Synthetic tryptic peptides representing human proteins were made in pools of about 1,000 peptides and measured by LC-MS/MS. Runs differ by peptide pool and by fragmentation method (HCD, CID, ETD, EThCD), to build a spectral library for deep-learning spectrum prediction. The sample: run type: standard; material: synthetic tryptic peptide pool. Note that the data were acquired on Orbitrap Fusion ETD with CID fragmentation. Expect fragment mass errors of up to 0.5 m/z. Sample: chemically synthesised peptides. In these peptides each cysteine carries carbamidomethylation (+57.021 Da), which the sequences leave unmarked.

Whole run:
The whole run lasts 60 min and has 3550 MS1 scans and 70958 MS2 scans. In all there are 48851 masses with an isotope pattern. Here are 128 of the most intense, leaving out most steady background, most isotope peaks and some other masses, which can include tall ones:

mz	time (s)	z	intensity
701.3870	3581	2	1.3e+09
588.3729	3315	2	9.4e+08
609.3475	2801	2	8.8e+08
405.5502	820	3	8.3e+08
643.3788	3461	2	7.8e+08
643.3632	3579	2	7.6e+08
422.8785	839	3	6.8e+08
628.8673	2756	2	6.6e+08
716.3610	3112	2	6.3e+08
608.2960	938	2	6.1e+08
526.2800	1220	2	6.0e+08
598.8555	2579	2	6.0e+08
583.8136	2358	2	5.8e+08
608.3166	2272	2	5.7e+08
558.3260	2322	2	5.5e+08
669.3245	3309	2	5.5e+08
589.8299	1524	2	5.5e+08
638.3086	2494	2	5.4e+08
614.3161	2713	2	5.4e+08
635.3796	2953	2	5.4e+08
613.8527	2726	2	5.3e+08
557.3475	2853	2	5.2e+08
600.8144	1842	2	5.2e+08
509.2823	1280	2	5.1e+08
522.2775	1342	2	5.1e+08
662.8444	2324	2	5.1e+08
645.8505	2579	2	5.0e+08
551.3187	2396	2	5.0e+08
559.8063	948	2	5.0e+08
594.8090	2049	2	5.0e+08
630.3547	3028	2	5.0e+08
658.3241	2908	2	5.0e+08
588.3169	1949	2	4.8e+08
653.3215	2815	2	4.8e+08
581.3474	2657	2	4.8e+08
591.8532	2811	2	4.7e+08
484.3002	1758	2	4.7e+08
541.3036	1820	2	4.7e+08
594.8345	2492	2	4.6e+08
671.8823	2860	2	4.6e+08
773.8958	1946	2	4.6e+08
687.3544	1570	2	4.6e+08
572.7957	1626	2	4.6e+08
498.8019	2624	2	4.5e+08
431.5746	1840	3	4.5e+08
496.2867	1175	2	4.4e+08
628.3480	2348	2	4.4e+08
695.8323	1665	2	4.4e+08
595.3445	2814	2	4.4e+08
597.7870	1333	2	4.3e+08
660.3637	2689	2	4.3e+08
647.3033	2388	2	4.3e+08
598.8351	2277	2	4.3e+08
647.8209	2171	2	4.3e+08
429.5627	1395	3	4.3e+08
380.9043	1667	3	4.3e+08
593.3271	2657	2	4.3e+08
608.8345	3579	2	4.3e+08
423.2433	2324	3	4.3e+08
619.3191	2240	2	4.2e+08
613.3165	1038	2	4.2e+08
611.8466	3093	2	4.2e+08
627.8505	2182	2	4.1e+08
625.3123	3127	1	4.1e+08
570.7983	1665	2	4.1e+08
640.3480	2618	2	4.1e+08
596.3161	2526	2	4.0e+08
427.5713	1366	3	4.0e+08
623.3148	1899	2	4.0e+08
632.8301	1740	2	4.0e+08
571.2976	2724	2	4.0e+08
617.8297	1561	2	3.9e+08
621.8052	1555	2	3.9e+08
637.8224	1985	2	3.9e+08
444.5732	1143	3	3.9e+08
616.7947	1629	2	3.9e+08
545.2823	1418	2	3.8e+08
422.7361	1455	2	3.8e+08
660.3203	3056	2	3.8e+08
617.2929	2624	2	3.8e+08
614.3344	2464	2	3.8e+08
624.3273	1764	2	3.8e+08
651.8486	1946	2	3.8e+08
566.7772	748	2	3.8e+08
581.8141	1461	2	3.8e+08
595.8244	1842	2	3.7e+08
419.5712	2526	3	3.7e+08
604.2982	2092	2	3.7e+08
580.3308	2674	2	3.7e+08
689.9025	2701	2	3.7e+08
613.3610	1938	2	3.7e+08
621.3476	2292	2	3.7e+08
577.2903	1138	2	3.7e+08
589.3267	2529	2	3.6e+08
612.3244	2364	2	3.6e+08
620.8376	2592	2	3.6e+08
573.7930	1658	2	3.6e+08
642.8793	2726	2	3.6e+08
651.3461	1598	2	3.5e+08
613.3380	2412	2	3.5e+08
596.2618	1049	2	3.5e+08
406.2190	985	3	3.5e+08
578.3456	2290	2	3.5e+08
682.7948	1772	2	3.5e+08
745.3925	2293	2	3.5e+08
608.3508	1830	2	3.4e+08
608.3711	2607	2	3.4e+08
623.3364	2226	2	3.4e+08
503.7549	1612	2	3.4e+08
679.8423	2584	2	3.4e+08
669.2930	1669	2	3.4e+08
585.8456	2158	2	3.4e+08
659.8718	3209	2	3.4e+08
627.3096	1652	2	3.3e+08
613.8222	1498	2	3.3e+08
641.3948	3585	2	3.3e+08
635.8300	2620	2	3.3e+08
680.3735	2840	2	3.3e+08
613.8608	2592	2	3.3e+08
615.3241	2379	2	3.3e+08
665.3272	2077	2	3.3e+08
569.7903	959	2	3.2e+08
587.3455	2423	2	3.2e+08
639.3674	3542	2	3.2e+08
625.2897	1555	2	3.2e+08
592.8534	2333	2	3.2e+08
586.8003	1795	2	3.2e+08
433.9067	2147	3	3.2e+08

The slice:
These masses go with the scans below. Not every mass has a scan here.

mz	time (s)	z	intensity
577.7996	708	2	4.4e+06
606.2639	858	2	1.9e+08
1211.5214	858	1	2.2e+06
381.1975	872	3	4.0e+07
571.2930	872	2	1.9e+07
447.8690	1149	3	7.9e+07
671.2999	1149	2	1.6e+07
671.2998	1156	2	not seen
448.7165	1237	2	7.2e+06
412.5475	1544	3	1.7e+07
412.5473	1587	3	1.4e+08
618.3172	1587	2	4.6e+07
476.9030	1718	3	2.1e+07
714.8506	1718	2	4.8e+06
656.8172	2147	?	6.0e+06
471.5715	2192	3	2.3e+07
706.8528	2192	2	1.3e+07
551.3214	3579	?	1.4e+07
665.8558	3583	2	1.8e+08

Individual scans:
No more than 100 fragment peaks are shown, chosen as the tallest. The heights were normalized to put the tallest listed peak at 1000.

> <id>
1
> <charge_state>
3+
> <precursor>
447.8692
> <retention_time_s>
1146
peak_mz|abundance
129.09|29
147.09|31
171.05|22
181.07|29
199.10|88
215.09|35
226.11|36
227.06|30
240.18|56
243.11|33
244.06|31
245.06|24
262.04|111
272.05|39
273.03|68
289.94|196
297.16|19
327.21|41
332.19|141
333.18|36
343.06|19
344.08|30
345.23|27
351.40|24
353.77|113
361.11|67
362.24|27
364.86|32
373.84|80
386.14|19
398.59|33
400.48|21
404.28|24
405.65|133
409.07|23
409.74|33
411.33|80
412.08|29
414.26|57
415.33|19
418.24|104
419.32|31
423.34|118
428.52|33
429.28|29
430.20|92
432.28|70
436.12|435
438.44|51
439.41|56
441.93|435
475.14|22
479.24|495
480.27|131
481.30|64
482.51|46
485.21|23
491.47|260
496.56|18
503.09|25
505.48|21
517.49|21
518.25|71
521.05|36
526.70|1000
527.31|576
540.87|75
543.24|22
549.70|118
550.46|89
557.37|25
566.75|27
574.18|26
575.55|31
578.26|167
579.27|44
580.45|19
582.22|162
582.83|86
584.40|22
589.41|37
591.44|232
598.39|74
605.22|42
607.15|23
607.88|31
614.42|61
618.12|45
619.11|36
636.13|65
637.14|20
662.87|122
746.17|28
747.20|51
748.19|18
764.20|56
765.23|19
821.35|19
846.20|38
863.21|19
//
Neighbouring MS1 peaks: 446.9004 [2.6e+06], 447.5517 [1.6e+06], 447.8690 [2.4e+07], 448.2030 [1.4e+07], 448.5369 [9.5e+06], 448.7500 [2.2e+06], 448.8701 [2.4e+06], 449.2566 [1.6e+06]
Fragment ions: 147.09 = y1, 262.04 = a2, 289.94 = b2 or y5 2+, 332.19 = y3, 353.77 = y6 2+, 361.11 = b3, 373.84 = b6-H2O 2+, 423.34 = b7-H2O 2+, 441.93 = precursor-H2O 3+, 479.24 = y4, 480.27 = y4 M+1, 491.47 = y8 2+, 521.05 = b4, 526.70 = y9 2+, 578.26 = y5, 579.27 = y5 M+1, 582.22 = y10-H2O 2+, 591.44 = y10 2+, 636.13 = b5, 637.14 = b5 M+1, 764.20 = b6, 765.23 = b6 M+1, 821.35 = y7, 863.21 = b7
Ranked matches:
1. CEACDKVFGQK - confident

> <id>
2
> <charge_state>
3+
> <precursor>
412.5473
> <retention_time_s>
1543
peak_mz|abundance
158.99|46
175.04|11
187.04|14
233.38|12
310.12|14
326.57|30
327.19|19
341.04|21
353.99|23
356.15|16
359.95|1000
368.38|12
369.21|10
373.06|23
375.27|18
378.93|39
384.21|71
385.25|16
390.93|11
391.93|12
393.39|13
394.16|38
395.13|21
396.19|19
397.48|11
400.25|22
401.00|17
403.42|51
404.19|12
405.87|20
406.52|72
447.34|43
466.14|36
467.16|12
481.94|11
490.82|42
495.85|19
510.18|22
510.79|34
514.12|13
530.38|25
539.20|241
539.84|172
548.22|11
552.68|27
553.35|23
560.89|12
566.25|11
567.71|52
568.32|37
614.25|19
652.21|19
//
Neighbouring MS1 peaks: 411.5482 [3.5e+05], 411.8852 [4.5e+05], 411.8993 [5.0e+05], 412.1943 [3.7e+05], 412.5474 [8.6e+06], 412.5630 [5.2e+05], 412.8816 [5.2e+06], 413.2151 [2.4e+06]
Fragment ions: 359.95 = y10 3+, 447.34 = y8 2+, 466.14 = y4, 467.16 = y4 M+1, 490.82 = y9 2+, 539.20 = y10 2+, 567.71 = y11 2+
Ranked matches:
1. TGPSAGLWGPHR - confident

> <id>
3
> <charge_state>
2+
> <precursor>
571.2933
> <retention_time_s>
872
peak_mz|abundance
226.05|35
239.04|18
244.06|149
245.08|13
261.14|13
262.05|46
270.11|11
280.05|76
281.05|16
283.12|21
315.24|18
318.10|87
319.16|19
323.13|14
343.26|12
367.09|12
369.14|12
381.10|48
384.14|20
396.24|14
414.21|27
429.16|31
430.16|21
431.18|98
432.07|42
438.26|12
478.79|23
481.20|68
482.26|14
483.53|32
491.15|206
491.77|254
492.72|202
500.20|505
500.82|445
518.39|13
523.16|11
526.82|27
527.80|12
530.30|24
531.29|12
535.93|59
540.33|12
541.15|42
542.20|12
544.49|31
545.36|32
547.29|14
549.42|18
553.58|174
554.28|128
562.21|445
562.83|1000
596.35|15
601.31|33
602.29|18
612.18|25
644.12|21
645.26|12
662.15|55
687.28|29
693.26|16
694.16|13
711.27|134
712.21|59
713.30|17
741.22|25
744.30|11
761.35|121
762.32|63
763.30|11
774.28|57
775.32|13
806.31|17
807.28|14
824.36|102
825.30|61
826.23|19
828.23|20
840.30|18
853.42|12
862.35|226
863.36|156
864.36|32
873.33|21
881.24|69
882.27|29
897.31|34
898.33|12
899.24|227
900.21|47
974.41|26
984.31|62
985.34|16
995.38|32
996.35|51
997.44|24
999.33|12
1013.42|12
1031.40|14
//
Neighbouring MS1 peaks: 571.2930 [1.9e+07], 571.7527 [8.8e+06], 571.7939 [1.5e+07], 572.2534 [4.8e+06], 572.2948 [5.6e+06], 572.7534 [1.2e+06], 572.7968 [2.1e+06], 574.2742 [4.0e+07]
Fragment ions: 244.06 = y2-NH3, 262.05 = b3-H2O, 280.05 = b3, 318.10 = y3, 381.10 = b4, 414.21 = y4-NH3, 431.18 = y4, 491.15 = y9-H2O 2+, 500.20 = y9 2+, 530.30 = y5, 541.15 = b5, 542.20 = b5 M+1, 562.21 = precursor-H2O 2+, 601.31 = y6, 612.18 = b6, 711.27 = b7, 712.21 = b7 M+1, 761.35 = y7, 762.32 = y7 M+1, 824.36 = b8, 825.30 = b8 M+1, 862.35 = y8, 995.38 = b10
Ranked matches:
1. AAHTCAVLGNK - confident

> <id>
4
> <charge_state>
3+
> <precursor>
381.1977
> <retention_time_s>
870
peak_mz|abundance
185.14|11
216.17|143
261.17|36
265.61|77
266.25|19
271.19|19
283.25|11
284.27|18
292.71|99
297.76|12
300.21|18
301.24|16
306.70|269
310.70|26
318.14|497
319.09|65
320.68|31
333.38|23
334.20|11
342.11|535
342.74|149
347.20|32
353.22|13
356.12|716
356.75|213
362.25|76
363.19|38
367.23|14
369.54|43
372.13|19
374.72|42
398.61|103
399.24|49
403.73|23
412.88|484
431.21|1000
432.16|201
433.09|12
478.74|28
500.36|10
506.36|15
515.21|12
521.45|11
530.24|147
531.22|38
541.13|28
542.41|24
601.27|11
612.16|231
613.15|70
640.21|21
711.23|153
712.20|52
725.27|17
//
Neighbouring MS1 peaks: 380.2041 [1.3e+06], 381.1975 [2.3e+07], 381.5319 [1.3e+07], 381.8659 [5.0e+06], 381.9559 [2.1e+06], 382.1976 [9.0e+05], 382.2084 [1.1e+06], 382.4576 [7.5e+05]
Same neutral mass as scan 3, in a different charge state and at about the same time. Recurring here: that scan's b5, b6, b7, y3, y4 and y5.
Fragment ions: 216.17 = y4 2+, 261.17 = y2, 265.61 = y5 2+, 306.70 = b6 2+, 318.14 = y3, 356.12 = b7 2+, 412.88 = b8 2+, 431.21 = y4, 432.16 = y4 M+1, 530.24 = y5, 531.22 = y5 M+1, 541.13 = b5, 612.16 = b6, 613.15 = b6 M+1, 711.23 = b7, 712.20 = b7 M+1
Ranked matches:
1. AAHTCAVLGNK - confident

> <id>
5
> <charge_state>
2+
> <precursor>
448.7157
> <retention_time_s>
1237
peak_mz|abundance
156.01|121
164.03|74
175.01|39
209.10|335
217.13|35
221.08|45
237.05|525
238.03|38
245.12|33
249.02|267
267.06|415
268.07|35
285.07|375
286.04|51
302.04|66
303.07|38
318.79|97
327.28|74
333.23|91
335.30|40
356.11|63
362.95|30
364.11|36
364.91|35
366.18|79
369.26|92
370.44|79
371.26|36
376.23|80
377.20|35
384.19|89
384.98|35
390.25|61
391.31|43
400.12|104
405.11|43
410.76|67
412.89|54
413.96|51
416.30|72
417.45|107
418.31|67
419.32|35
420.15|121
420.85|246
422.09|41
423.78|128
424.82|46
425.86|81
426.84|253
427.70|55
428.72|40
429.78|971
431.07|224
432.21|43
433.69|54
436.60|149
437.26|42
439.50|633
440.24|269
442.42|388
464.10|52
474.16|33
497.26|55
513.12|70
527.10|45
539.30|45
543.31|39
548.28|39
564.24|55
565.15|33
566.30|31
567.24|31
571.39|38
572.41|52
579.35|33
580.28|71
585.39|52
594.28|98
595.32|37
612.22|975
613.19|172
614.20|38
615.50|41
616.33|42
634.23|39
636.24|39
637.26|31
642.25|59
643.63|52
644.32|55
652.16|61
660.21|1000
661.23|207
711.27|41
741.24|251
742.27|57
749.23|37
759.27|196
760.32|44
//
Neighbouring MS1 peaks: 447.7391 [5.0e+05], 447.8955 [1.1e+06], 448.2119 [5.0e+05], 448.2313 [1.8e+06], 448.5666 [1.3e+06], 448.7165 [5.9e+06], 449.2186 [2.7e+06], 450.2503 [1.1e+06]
Fragment ions: 156.01 = y1, 209.10 = a2, 237.05 = b2, 267.06 = y2-H2O, 285.07 = y2, 356.11 = a3, 366.18 = b3-H2O, 384.19 = b3, 400.12 = y3, 439.50 = precursor-H2O 2+, 497.26 = b4, 513.12 = y4, 594.28 = b5-H2O, 595.32 = b5-H2O M+1, 612.22 = b5, 613.19 = b5 M+1, 642.25 = y5-H2O, 660.21 = y5, 661.23 = y5 M+1, 741.24 = b6, 742.27 = b6 M+1, 759.27 = y6, 760.32 = y6 M+1
Ranked matches:
1. HVFIDEH - confident

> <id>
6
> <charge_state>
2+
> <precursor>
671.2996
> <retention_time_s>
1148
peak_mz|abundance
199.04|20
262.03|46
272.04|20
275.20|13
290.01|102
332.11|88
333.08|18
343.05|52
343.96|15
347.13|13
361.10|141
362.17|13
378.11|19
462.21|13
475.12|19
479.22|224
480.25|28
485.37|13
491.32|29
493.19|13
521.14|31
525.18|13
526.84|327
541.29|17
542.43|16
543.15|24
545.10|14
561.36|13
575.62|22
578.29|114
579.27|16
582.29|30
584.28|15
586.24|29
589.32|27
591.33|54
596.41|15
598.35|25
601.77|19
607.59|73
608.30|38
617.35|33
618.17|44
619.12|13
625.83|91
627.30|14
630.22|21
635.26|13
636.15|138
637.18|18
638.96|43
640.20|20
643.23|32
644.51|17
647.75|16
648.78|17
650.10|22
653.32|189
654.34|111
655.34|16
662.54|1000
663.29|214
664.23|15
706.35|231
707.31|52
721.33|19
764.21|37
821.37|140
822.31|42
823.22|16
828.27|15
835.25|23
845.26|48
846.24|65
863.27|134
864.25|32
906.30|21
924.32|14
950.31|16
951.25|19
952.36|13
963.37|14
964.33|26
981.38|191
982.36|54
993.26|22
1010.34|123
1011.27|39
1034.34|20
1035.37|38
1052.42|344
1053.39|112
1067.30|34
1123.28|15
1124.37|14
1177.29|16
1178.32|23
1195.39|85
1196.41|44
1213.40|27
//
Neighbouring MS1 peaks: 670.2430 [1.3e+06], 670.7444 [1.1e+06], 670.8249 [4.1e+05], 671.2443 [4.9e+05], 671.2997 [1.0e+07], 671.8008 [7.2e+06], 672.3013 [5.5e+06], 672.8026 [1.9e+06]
Same neutral mass as scan 1, in a different charge state and at about the same time. Recurring here: that scan's b7, y3, y4, y5, y7, y8 2+, y9 2+ and y10 2+.
Fragment ions: 262.03 = a2, 290.01 = b2, 332.11 = y3, 343.05 = b3-H2O, 361.10 = b3, 362.17 = b3 M+1, 479.22 = y4, 480.25 = y4 M+1, 491.32 = y8 2+, 521.14 = b4, 526.84 = y9 2+, 578.29 = y5, 579.27 = y5 M+1, 591.33 = y10 2+, 618.17 = b5-H2O, 619.12 = b5-H2O M+1, 636.15 = b5, 637.18 = b5 M+1, 662.54 = precursor-H2O 2+, 706.35 = y6, 707.31 = y6 M+1, 764.21 = b6, 821.37 = y7, 822.31 = y7 M+1, 835.25 = a7, 845.26 = b7-H2O, 846.24 = b7-NH3, 863.27 = b7, 864.25 = b7 M+1, 964.33 = y8-NH3, 981.38 = y8, 993.26 = b8-NH3, 1010.34 = b8, 1011.27 = b8 M+1, 1035.37 = y9-NH3, 1052.42 = y9, 1053.39 = y9 M+1, 1067.30 = b9, 1178.32 = b10-NH3, 1195.39 = b10, 1196.41 = b10 M+1
Ranked matches:
1. CEACDKVFGQK - confident

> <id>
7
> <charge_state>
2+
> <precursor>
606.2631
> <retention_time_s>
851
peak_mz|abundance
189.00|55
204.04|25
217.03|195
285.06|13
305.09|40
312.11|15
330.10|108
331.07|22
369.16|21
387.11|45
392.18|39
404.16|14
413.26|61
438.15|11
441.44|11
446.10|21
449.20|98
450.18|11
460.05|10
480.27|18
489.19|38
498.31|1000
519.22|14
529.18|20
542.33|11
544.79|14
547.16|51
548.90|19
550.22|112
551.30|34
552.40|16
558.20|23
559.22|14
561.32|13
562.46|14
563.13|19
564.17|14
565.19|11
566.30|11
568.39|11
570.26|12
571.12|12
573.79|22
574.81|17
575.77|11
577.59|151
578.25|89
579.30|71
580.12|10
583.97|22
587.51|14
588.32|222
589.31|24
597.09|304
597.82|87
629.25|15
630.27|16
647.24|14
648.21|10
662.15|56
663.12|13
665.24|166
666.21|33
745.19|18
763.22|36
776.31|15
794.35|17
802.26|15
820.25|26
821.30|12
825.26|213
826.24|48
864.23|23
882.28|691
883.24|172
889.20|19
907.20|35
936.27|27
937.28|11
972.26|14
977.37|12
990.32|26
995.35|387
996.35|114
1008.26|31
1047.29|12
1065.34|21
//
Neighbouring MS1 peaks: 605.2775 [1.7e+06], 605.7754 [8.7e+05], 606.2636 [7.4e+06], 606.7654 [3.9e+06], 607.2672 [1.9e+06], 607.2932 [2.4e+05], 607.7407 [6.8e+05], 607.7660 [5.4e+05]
Fragment ions: 189.00 = a2, 204.04 = y2, 217.03 = b2, 305.09 = y3, 330.10 = b3, 369.16 = b4-H2O, 387.11 = b4, 392.18 = y4, 413.26 = y8 2+, 449.20 = y5, 450.18 = y5 M+1, 489.19 = y10-H2O 2+, 498.31 = y10 2+, 547.16 = b5, 550.22 = y6, 551.30 = y6 M+1, 597.09 = precursor-H2O 2+, 662.15 = b6, 663.12 = b6 M+1, 665.24 = y7, 666.21 = y7 M+1, 763.22 = b7, 820.25 = b8, 821.30 = b8 M+1, 825.26 = y8, 826.24 = y8 M+1, 864.23 = y9-H2O, 882.28 = y9, 883.24 = y9 M+1, 907.20 = b9, 990.32 = b10-H2O, 995.35 = y10, 996.35 = y10 M+1, 1008.26 = b10, 1065.34 = b11
Ranked matches:
1. SELGCDTGSTGK - confident

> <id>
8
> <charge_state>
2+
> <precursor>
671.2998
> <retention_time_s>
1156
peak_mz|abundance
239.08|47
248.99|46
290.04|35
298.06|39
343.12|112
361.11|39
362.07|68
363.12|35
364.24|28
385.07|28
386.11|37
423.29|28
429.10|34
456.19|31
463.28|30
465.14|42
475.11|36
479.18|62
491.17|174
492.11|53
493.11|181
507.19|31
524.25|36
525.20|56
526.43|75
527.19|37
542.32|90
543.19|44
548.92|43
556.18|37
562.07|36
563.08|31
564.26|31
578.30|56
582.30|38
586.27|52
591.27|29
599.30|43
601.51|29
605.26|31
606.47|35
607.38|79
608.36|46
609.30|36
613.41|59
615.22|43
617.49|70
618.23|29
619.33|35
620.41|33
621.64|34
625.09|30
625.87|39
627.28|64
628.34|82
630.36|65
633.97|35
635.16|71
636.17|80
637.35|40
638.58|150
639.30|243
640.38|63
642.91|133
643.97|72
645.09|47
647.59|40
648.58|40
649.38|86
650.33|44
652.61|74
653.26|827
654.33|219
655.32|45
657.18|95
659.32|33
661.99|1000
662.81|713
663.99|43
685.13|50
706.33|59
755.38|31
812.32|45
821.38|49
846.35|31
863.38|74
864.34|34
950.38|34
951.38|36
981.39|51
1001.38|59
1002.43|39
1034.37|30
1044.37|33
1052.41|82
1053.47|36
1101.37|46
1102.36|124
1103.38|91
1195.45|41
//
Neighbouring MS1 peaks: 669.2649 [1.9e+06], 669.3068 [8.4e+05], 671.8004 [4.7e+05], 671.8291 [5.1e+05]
Same precursor as scan 6 and at about the same time. Shared peaks include that scan's b10, y4, y5, y6, y7, y8, y8 2+ and y9.
Fragment ions: 290.04 = b2, 343.12 = b3-H2O, 361.11 = b3, 479.18 = y4, 491.17 = y8 2+, 493.11 = a4, 578.30 = y5, 618.23 = b5-H2O, 636.17 = b5, 637.35 = b5 M+1, 661.99 = precursor-H2O 2+, 706.33 = y6, 821.38 = y7, 846.35 = b7-NH3, 863.38 = b7, 864.34 = b7 M+1, 981.39 = y8, 1052.41 = y9, 1053.47 = y9 M+1, 1195.45 = b10
Ranked matches:
1. CEACDKVFGQK - confident

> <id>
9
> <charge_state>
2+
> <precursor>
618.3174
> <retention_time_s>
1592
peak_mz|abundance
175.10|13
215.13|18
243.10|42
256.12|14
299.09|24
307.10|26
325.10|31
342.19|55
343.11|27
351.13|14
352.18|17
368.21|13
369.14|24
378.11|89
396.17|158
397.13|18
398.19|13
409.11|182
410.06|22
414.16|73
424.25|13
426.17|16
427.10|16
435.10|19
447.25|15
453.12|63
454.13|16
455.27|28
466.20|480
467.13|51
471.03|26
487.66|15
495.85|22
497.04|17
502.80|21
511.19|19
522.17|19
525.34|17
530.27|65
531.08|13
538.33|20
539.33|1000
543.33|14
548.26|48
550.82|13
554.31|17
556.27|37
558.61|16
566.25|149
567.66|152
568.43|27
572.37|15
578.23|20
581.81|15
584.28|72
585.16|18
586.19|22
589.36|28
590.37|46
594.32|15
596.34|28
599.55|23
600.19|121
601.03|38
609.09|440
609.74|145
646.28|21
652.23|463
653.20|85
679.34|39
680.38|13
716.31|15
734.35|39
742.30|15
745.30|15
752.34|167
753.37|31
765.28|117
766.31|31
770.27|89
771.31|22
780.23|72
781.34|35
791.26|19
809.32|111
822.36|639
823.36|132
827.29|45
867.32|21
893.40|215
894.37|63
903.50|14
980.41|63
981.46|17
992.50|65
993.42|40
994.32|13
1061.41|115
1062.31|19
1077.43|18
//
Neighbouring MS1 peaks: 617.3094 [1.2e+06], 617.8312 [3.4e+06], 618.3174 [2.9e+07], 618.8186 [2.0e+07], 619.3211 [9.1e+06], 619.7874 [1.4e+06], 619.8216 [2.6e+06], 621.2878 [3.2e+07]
The same neutral mass as scan 2, in a different charge state. The peaks in common include scan 2's y4, y10 2+ and y11 2+.
Fragment ions: 325.10 = b4-H2O, 343.11 = b4, 396.17 = b5-H2O, 397.13 = b5-H2O M+1, 409.11 = y3, 410.06 = y3 M+1, 414.16 = b5, 453.12 = b6-H2O, 454.13 = b6-H2O M+1, 466.20 = y4, 467.13 = y4 M+1, 471.03 = b6, 539.33 = y10 2+, 556.27 = a7, 566.25 = b7-H2O, 567.66 = y11 2+, 584.28 = b7, 585.16 = b7 M+1, 609.09 = precursor-H2O 2+, 652.23 = y5, 653.20 = y5 M+1, 752.34 = b8-H2O, 753.37 = b8-H2O M+1, 765.28 = y6, 766.31 = y6 M+1, 770.27 = b8, 771.31 = b8 M+1, 809.32 = b9-H2O, 822.36 = y7, 823.36 = y7 M+1, 827.29 = b9, 893.40 = y8, 894.37 = y8 M+1, 980.41 = y9, 981.46 = y9 M+1, 1061.41 = b11, 1062.31 = b11 M+1
Ranked matches:
1. TGPSAGLWGPHR - confident

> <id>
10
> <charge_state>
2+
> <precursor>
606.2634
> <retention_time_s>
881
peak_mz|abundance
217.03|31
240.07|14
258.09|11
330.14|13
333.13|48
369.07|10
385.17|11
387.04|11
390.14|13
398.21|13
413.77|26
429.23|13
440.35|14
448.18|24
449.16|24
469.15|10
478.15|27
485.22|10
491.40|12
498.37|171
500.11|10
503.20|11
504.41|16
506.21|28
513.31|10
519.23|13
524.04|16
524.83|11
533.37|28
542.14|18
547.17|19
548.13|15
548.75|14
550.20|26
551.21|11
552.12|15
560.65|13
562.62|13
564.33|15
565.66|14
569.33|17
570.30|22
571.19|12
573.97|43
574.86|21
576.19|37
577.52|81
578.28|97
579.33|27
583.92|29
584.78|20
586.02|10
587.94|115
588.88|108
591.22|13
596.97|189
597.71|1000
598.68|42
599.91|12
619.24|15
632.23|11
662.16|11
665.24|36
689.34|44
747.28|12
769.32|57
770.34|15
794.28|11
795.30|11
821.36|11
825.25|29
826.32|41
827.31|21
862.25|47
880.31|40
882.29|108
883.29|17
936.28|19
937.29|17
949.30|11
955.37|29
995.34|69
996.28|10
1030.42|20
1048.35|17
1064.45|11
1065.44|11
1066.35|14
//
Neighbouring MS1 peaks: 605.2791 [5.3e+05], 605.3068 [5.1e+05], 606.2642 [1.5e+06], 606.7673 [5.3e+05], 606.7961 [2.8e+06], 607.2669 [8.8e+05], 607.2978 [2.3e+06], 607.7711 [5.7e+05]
The same precursor as scan 7. The peaks in common include that scan's b2, y5, y6, y7, y8, y9, y10 and y10 2+.
Fragment ions: 217.03 = b2, 333.13 = y7 2+, 449.16 = y5, 498.37 = y10 2+, 550.20 = y6, 551.21 = y6 M+1, 596.97 = precursor-H2O 2+, 665.24 = y7, 825.25 = y8, 882.29 = y9, 883.29 = y9 M+1, 995.34 = y10, 996.28 = y10 M+1
Ranked matches:
1. SELGCDTGSTGK - confident

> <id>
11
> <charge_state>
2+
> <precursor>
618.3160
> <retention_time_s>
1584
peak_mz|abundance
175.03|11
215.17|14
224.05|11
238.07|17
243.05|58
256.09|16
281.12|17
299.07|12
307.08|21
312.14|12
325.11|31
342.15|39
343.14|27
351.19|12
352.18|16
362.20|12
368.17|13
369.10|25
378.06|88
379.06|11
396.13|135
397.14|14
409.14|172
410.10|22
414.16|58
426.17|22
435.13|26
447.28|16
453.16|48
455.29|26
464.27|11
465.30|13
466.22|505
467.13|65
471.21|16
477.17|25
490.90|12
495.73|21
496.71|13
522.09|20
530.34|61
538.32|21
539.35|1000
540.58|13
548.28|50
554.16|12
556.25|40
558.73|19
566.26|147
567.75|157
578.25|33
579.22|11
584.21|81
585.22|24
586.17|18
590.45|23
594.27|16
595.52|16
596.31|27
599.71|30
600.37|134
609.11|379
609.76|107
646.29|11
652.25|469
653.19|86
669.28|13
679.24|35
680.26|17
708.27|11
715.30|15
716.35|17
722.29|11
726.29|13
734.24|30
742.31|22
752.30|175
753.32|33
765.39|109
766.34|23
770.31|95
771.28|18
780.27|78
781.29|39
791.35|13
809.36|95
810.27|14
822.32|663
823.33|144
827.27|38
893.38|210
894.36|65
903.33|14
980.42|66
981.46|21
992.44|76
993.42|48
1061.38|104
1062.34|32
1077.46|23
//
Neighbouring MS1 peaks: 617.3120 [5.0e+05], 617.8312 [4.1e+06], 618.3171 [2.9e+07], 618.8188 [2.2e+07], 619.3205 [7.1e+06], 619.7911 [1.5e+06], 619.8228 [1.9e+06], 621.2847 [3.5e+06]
Same neutral mass as scan 2, at another charge. Recurring here: that scan's y4, y10 2+ and y11 2+.
Fragment ions: 325.11 = b4-H2O, 396.13 = b5-H2O, 397.14 = b5-H2O M+1, 409.14 = y3, 410.10 = y3 M+1, 414.16 = b5, 453.16 = b6-H2O, 466.22 = y4, 467.13 = y4 M+1, 539.35 = y10 2+, 556.25 = a7, 566.26 = b7-H2O, 567.75 = y11 2+, 584.21 = b7, 585.22 = b7 M+1, 609.11 = precursor-H2O 2+, 652.25 = y5, 653.19 = y5 M+1, 742.31 = a8, 752.30 = b8-H2O, 753.32 = b8-H2O M+1, 765.39 = y6, 766.34 = y6 M+1, 770.31 = b8, 771.28 = b8 M+1, 809.36 = b9-H2O, 810.27 = b9-H2O M+1, 822.32 = y7, 823.33 = y7 M+1, 827.27 = b9, 893.38 = y8, 894.36 = y8 M+1, 980.42 = y9, 981.46 = y9 M+1, 1061.38 = b11, 1062.34 = b11 M+1, 1077.46 = y10
Ranked matches:
1. TGPSAGLWGPHR - confident

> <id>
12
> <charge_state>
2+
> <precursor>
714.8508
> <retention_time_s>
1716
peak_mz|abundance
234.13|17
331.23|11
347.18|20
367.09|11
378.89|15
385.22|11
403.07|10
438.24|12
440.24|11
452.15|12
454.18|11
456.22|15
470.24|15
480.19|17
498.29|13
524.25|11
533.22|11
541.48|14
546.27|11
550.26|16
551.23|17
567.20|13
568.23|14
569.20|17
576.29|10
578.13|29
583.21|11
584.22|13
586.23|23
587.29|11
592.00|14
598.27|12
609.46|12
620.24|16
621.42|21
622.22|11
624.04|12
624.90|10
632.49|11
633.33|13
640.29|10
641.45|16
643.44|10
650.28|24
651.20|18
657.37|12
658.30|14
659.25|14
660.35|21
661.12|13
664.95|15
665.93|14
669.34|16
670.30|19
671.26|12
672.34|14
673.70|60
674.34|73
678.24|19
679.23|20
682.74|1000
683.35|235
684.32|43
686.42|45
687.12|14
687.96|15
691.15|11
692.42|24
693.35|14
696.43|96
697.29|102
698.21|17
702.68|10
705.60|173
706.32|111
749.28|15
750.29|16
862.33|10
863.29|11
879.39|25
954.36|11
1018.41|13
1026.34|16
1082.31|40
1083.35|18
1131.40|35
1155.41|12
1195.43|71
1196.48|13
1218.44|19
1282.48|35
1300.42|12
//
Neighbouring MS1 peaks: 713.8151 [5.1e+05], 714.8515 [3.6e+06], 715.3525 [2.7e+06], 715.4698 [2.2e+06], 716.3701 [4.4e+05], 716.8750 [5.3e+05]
Fragment ions: 578.13 = y9 2+, 705.60 = precursor-H2O 2+, 879.39 = y7, 1082.31 = b8, 1083.35 = b8 M+1, 1195.43 = b9, 1196.48 = b9 M+1, 1282.48 = b10
Ranked matches:
1. WSFERM[+15.9949]TQLSK - confident

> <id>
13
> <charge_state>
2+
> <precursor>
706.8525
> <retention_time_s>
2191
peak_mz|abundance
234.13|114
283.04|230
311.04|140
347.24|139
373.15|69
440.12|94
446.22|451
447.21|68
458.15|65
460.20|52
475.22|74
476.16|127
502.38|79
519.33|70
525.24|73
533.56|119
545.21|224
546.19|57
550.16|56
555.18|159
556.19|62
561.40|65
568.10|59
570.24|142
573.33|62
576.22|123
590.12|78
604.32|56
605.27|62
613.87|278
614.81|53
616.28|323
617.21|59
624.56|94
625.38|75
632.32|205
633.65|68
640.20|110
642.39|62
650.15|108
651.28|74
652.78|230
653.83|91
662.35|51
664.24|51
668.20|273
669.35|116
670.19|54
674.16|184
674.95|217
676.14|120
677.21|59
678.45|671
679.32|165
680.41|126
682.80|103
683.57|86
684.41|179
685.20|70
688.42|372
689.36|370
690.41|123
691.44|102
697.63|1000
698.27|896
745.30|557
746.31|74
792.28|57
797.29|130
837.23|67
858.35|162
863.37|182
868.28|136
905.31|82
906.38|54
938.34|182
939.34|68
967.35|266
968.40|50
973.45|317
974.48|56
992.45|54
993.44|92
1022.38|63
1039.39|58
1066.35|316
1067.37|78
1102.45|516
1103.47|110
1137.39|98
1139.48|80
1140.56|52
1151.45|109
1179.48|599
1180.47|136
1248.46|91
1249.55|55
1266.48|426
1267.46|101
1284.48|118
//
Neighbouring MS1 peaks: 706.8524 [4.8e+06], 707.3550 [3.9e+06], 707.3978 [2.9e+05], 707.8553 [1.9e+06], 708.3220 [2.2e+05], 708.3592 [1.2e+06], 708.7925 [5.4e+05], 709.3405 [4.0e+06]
Against scan 12, this peptide measures about 16.00 Da lighter. Shifted by that mass, divided by the ion's charge: that scan's b8 to 1066.35, b9 to 1179.48, b10 to 1266.48, y7 to 863.37, y9 2+ to 570.24.
Fragment ions: 234.13 = y2, 347.24 = y3, 458.15 = y4-NH3, 475.22 = y4, 550.16 = b4, 570.24 = y9 2+, 576.22 = y5, 613.87 = y10 2+, 697.63 = precursor-H2O 2+, 837.23 = b6, 863.37 = y7, 938.34 = b7, 939.34 = b7 M+1, 992.45 = y8, 1066.35 = b8, 1067.37 = b8 M+1, 1139.48 = y9, 1140.56 = y9 M+1, 1151.45 = a9, 1179.48 = b9, 1180.47 = b9 M+1, 1248.46 = b10-H2O, 1266.48 = b10, 1267.46 = b10 M+1
Ranked matches:
1. WSFERMTQLSK - confident

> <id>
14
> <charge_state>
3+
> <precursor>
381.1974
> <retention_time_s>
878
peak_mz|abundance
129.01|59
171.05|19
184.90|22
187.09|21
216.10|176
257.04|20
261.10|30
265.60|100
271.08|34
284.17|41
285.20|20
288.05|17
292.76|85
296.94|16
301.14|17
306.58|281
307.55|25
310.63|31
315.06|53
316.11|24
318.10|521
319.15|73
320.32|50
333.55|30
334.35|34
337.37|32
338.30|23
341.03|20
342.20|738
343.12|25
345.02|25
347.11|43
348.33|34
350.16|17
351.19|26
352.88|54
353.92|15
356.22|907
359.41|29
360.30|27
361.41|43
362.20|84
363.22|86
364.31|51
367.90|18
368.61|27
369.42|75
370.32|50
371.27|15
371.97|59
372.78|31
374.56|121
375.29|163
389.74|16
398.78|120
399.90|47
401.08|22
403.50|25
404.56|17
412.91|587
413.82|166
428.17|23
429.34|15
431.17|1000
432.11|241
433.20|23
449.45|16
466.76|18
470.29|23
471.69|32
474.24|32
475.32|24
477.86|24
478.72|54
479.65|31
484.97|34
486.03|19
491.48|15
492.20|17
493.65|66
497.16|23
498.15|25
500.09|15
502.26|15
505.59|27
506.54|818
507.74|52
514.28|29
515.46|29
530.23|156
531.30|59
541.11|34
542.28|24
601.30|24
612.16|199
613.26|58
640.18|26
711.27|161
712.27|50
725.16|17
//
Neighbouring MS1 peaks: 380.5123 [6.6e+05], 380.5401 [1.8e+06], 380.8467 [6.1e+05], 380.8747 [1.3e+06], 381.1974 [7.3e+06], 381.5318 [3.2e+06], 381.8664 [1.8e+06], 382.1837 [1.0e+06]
The same precursor as scan 4 and at about the same time. The peaks in common include that scan's b7 2+, b8 2+, y2, y3, y4, y4 2+, y5 and y5 2+.
Fragment ions: 216.10 = y4 2+, 261.10 = y2, 265.60 = y5 2+, 306.58 = b6 2+, 318.10 = y3, 356.22 = b7 2+, 375.29 = precursor-H2O 3+, 412.91 = b8 2+, 431.17 = y4, 432.11 = y4 M+1, 530.23 = y5, 531.30 = y5 M+1, 541.11 = b5, 601.30 = y6, 612.16 = b6, 613.26 = b6 M+1, 711.27 = b7, 712.27 = b7 M+1
Ranked matches:
1. AAHTCAVLGNK - confident

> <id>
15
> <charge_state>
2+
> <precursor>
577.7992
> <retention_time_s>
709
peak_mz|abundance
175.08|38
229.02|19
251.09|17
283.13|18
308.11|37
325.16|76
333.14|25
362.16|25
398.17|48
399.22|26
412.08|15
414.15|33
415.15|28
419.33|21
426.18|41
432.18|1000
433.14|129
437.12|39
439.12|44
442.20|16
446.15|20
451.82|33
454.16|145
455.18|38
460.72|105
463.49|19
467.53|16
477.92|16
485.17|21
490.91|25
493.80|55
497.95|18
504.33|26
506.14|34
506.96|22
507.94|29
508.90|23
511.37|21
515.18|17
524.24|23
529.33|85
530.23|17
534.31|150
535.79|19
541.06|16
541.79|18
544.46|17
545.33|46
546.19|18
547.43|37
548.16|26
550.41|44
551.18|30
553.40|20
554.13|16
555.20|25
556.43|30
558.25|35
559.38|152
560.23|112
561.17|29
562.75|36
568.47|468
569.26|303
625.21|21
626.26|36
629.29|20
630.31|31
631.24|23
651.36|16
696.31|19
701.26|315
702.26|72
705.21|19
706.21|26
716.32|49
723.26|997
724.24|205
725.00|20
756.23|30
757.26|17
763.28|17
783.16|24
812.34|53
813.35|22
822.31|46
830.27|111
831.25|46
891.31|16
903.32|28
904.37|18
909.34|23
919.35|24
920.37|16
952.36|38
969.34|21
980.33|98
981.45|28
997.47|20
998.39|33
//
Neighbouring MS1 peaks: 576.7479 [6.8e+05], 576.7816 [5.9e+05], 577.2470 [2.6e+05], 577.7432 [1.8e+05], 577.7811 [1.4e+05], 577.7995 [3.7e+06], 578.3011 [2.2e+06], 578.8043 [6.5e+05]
Fragment ions: 175.08 = y1, 308.11 = b3-NH3, 325.16 = b3, 333.14 = y3, 414.15 = y4-H2O, 426.18 = a4, 432.18 = y4, 433.14 = y4 M+1, 437.12 = b4-NH3, 454.16 = b4, 455.18 = b4 M+1, 529.33 = y10 2+, 534.31 = b5-NH3, 568.47 = precursor-H2O 2+, 701.26 = y7, 702.26 = y7 M+1, 706.21 = b7-NH3, 723.26 = b7, 724.24 = b7 M+1, 812.34 = y8-H2O, 822.31 = b8, 830.27 = y8, 831.25 = y8 M+1, 909.34 = b9, 952.36 = a10, 980.33 = b10, 981.45 = b10 M+1
Ranked matches:
1. PAREPGDVSAR - confident

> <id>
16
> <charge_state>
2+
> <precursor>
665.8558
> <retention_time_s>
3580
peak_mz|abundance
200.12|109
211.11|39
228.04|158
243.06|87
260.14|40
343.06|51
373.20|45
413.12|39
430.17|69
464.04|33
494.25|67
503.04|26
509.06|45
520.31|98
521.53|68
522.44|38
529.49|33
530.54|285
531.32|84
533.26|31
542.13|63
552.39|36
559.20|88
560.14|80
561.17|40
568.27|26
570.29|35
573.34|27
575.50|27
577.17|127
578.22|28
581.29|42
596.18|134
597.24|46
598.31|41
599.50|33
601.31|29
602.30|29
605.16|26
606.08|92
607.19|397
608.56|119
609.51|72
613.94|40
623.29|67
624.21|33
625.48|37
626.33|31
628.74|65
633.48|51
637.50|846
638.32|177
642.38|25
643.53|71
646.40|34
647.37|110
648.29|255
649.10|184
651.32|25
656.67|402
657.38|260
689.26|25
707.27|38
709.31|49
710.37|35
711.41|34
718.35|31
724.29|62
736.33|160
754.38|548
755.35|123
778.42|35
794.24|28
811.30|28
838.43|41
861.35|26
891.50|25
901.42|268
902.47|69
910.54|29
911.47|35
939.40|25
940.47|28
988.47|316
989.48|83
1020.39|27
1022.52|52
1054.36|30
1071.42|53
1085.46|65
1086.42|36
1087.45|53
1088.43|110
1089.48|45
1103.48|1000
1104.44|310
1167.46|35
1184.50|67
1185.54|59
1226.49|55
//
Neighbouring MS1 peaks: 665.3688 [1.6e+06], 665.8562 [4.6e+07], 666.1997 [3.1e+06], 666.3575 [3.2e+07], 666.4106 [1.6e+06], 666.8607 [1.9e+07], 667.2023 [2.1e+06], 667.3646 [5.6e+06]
Fragment ions: 200.12 = a2, 211.11 = b2-NH3, 228.04 = b2, 243.06 = y2-NH3, 260.14 = y2, 343.06 = b3, 373.20 = y3, 413.12 = b4-NH3, 430.17 = b4, 520.31 = y4, 559.20 = b5-H2O, 577.17 = b5, 578.22 = b5 M+1, 607.19 = y5, 656.67 = precursor-H2O 2+, 707.27 = b6-NH3, 724.29 = b6, 736.33 = y6-H2O, 754.38 = y6, 755.35 = y6 M+1, 794.24 = b7-NH3, 811.30 = b7, 901.42 = y7, 902.47 = y7 M+1, 988.47 = y8, 989.48 = y8 M+1, 1054.36 = b9-NH3, 1071.42 = b9, 1085.46 = y9-H2O, 1103.48 = y9, 1104.44 = y9 M+1, 1167.46 = b10-NH3, 1184.50 = b10, 1185.54 = b10 M+1
Ranked matches:
1. NLDSFFSFLLK - confident

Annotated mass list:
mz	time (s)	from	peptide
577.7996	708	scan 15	PAREPGDVSAR
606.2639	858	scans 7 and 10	SELGCDTGSTGK
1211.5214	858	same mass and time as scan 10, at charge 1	SELGCDTGSTGK
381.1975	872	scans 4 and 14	AAHTCAVLGNK
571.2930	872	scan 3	AAHTCAVLGNK
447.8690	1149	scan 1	CEACDKVFGQK
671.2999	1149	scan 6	CEACDKVFGQK
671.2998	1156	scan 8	CEACDKVFGQK
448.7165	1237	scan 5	HVFIDEH
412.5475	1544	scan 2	TGPSAGLWGPHR
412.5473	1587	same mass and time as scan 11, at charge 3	TGPSAGLWGPHR
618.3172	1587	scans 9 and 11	TGPSAGLWGPHR
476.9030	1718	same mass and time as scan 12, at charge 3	WSFERM[+15.9949]TQLSK
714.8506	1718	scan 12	WSFERM[+15.9949]TQLSK
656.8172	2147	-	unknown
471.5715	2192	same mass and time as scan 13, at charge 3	WSFERMTQLSK
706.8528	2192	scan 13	WSFERMTQLSK
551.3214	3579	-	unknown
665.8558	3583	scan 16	NLDSFFSFLLK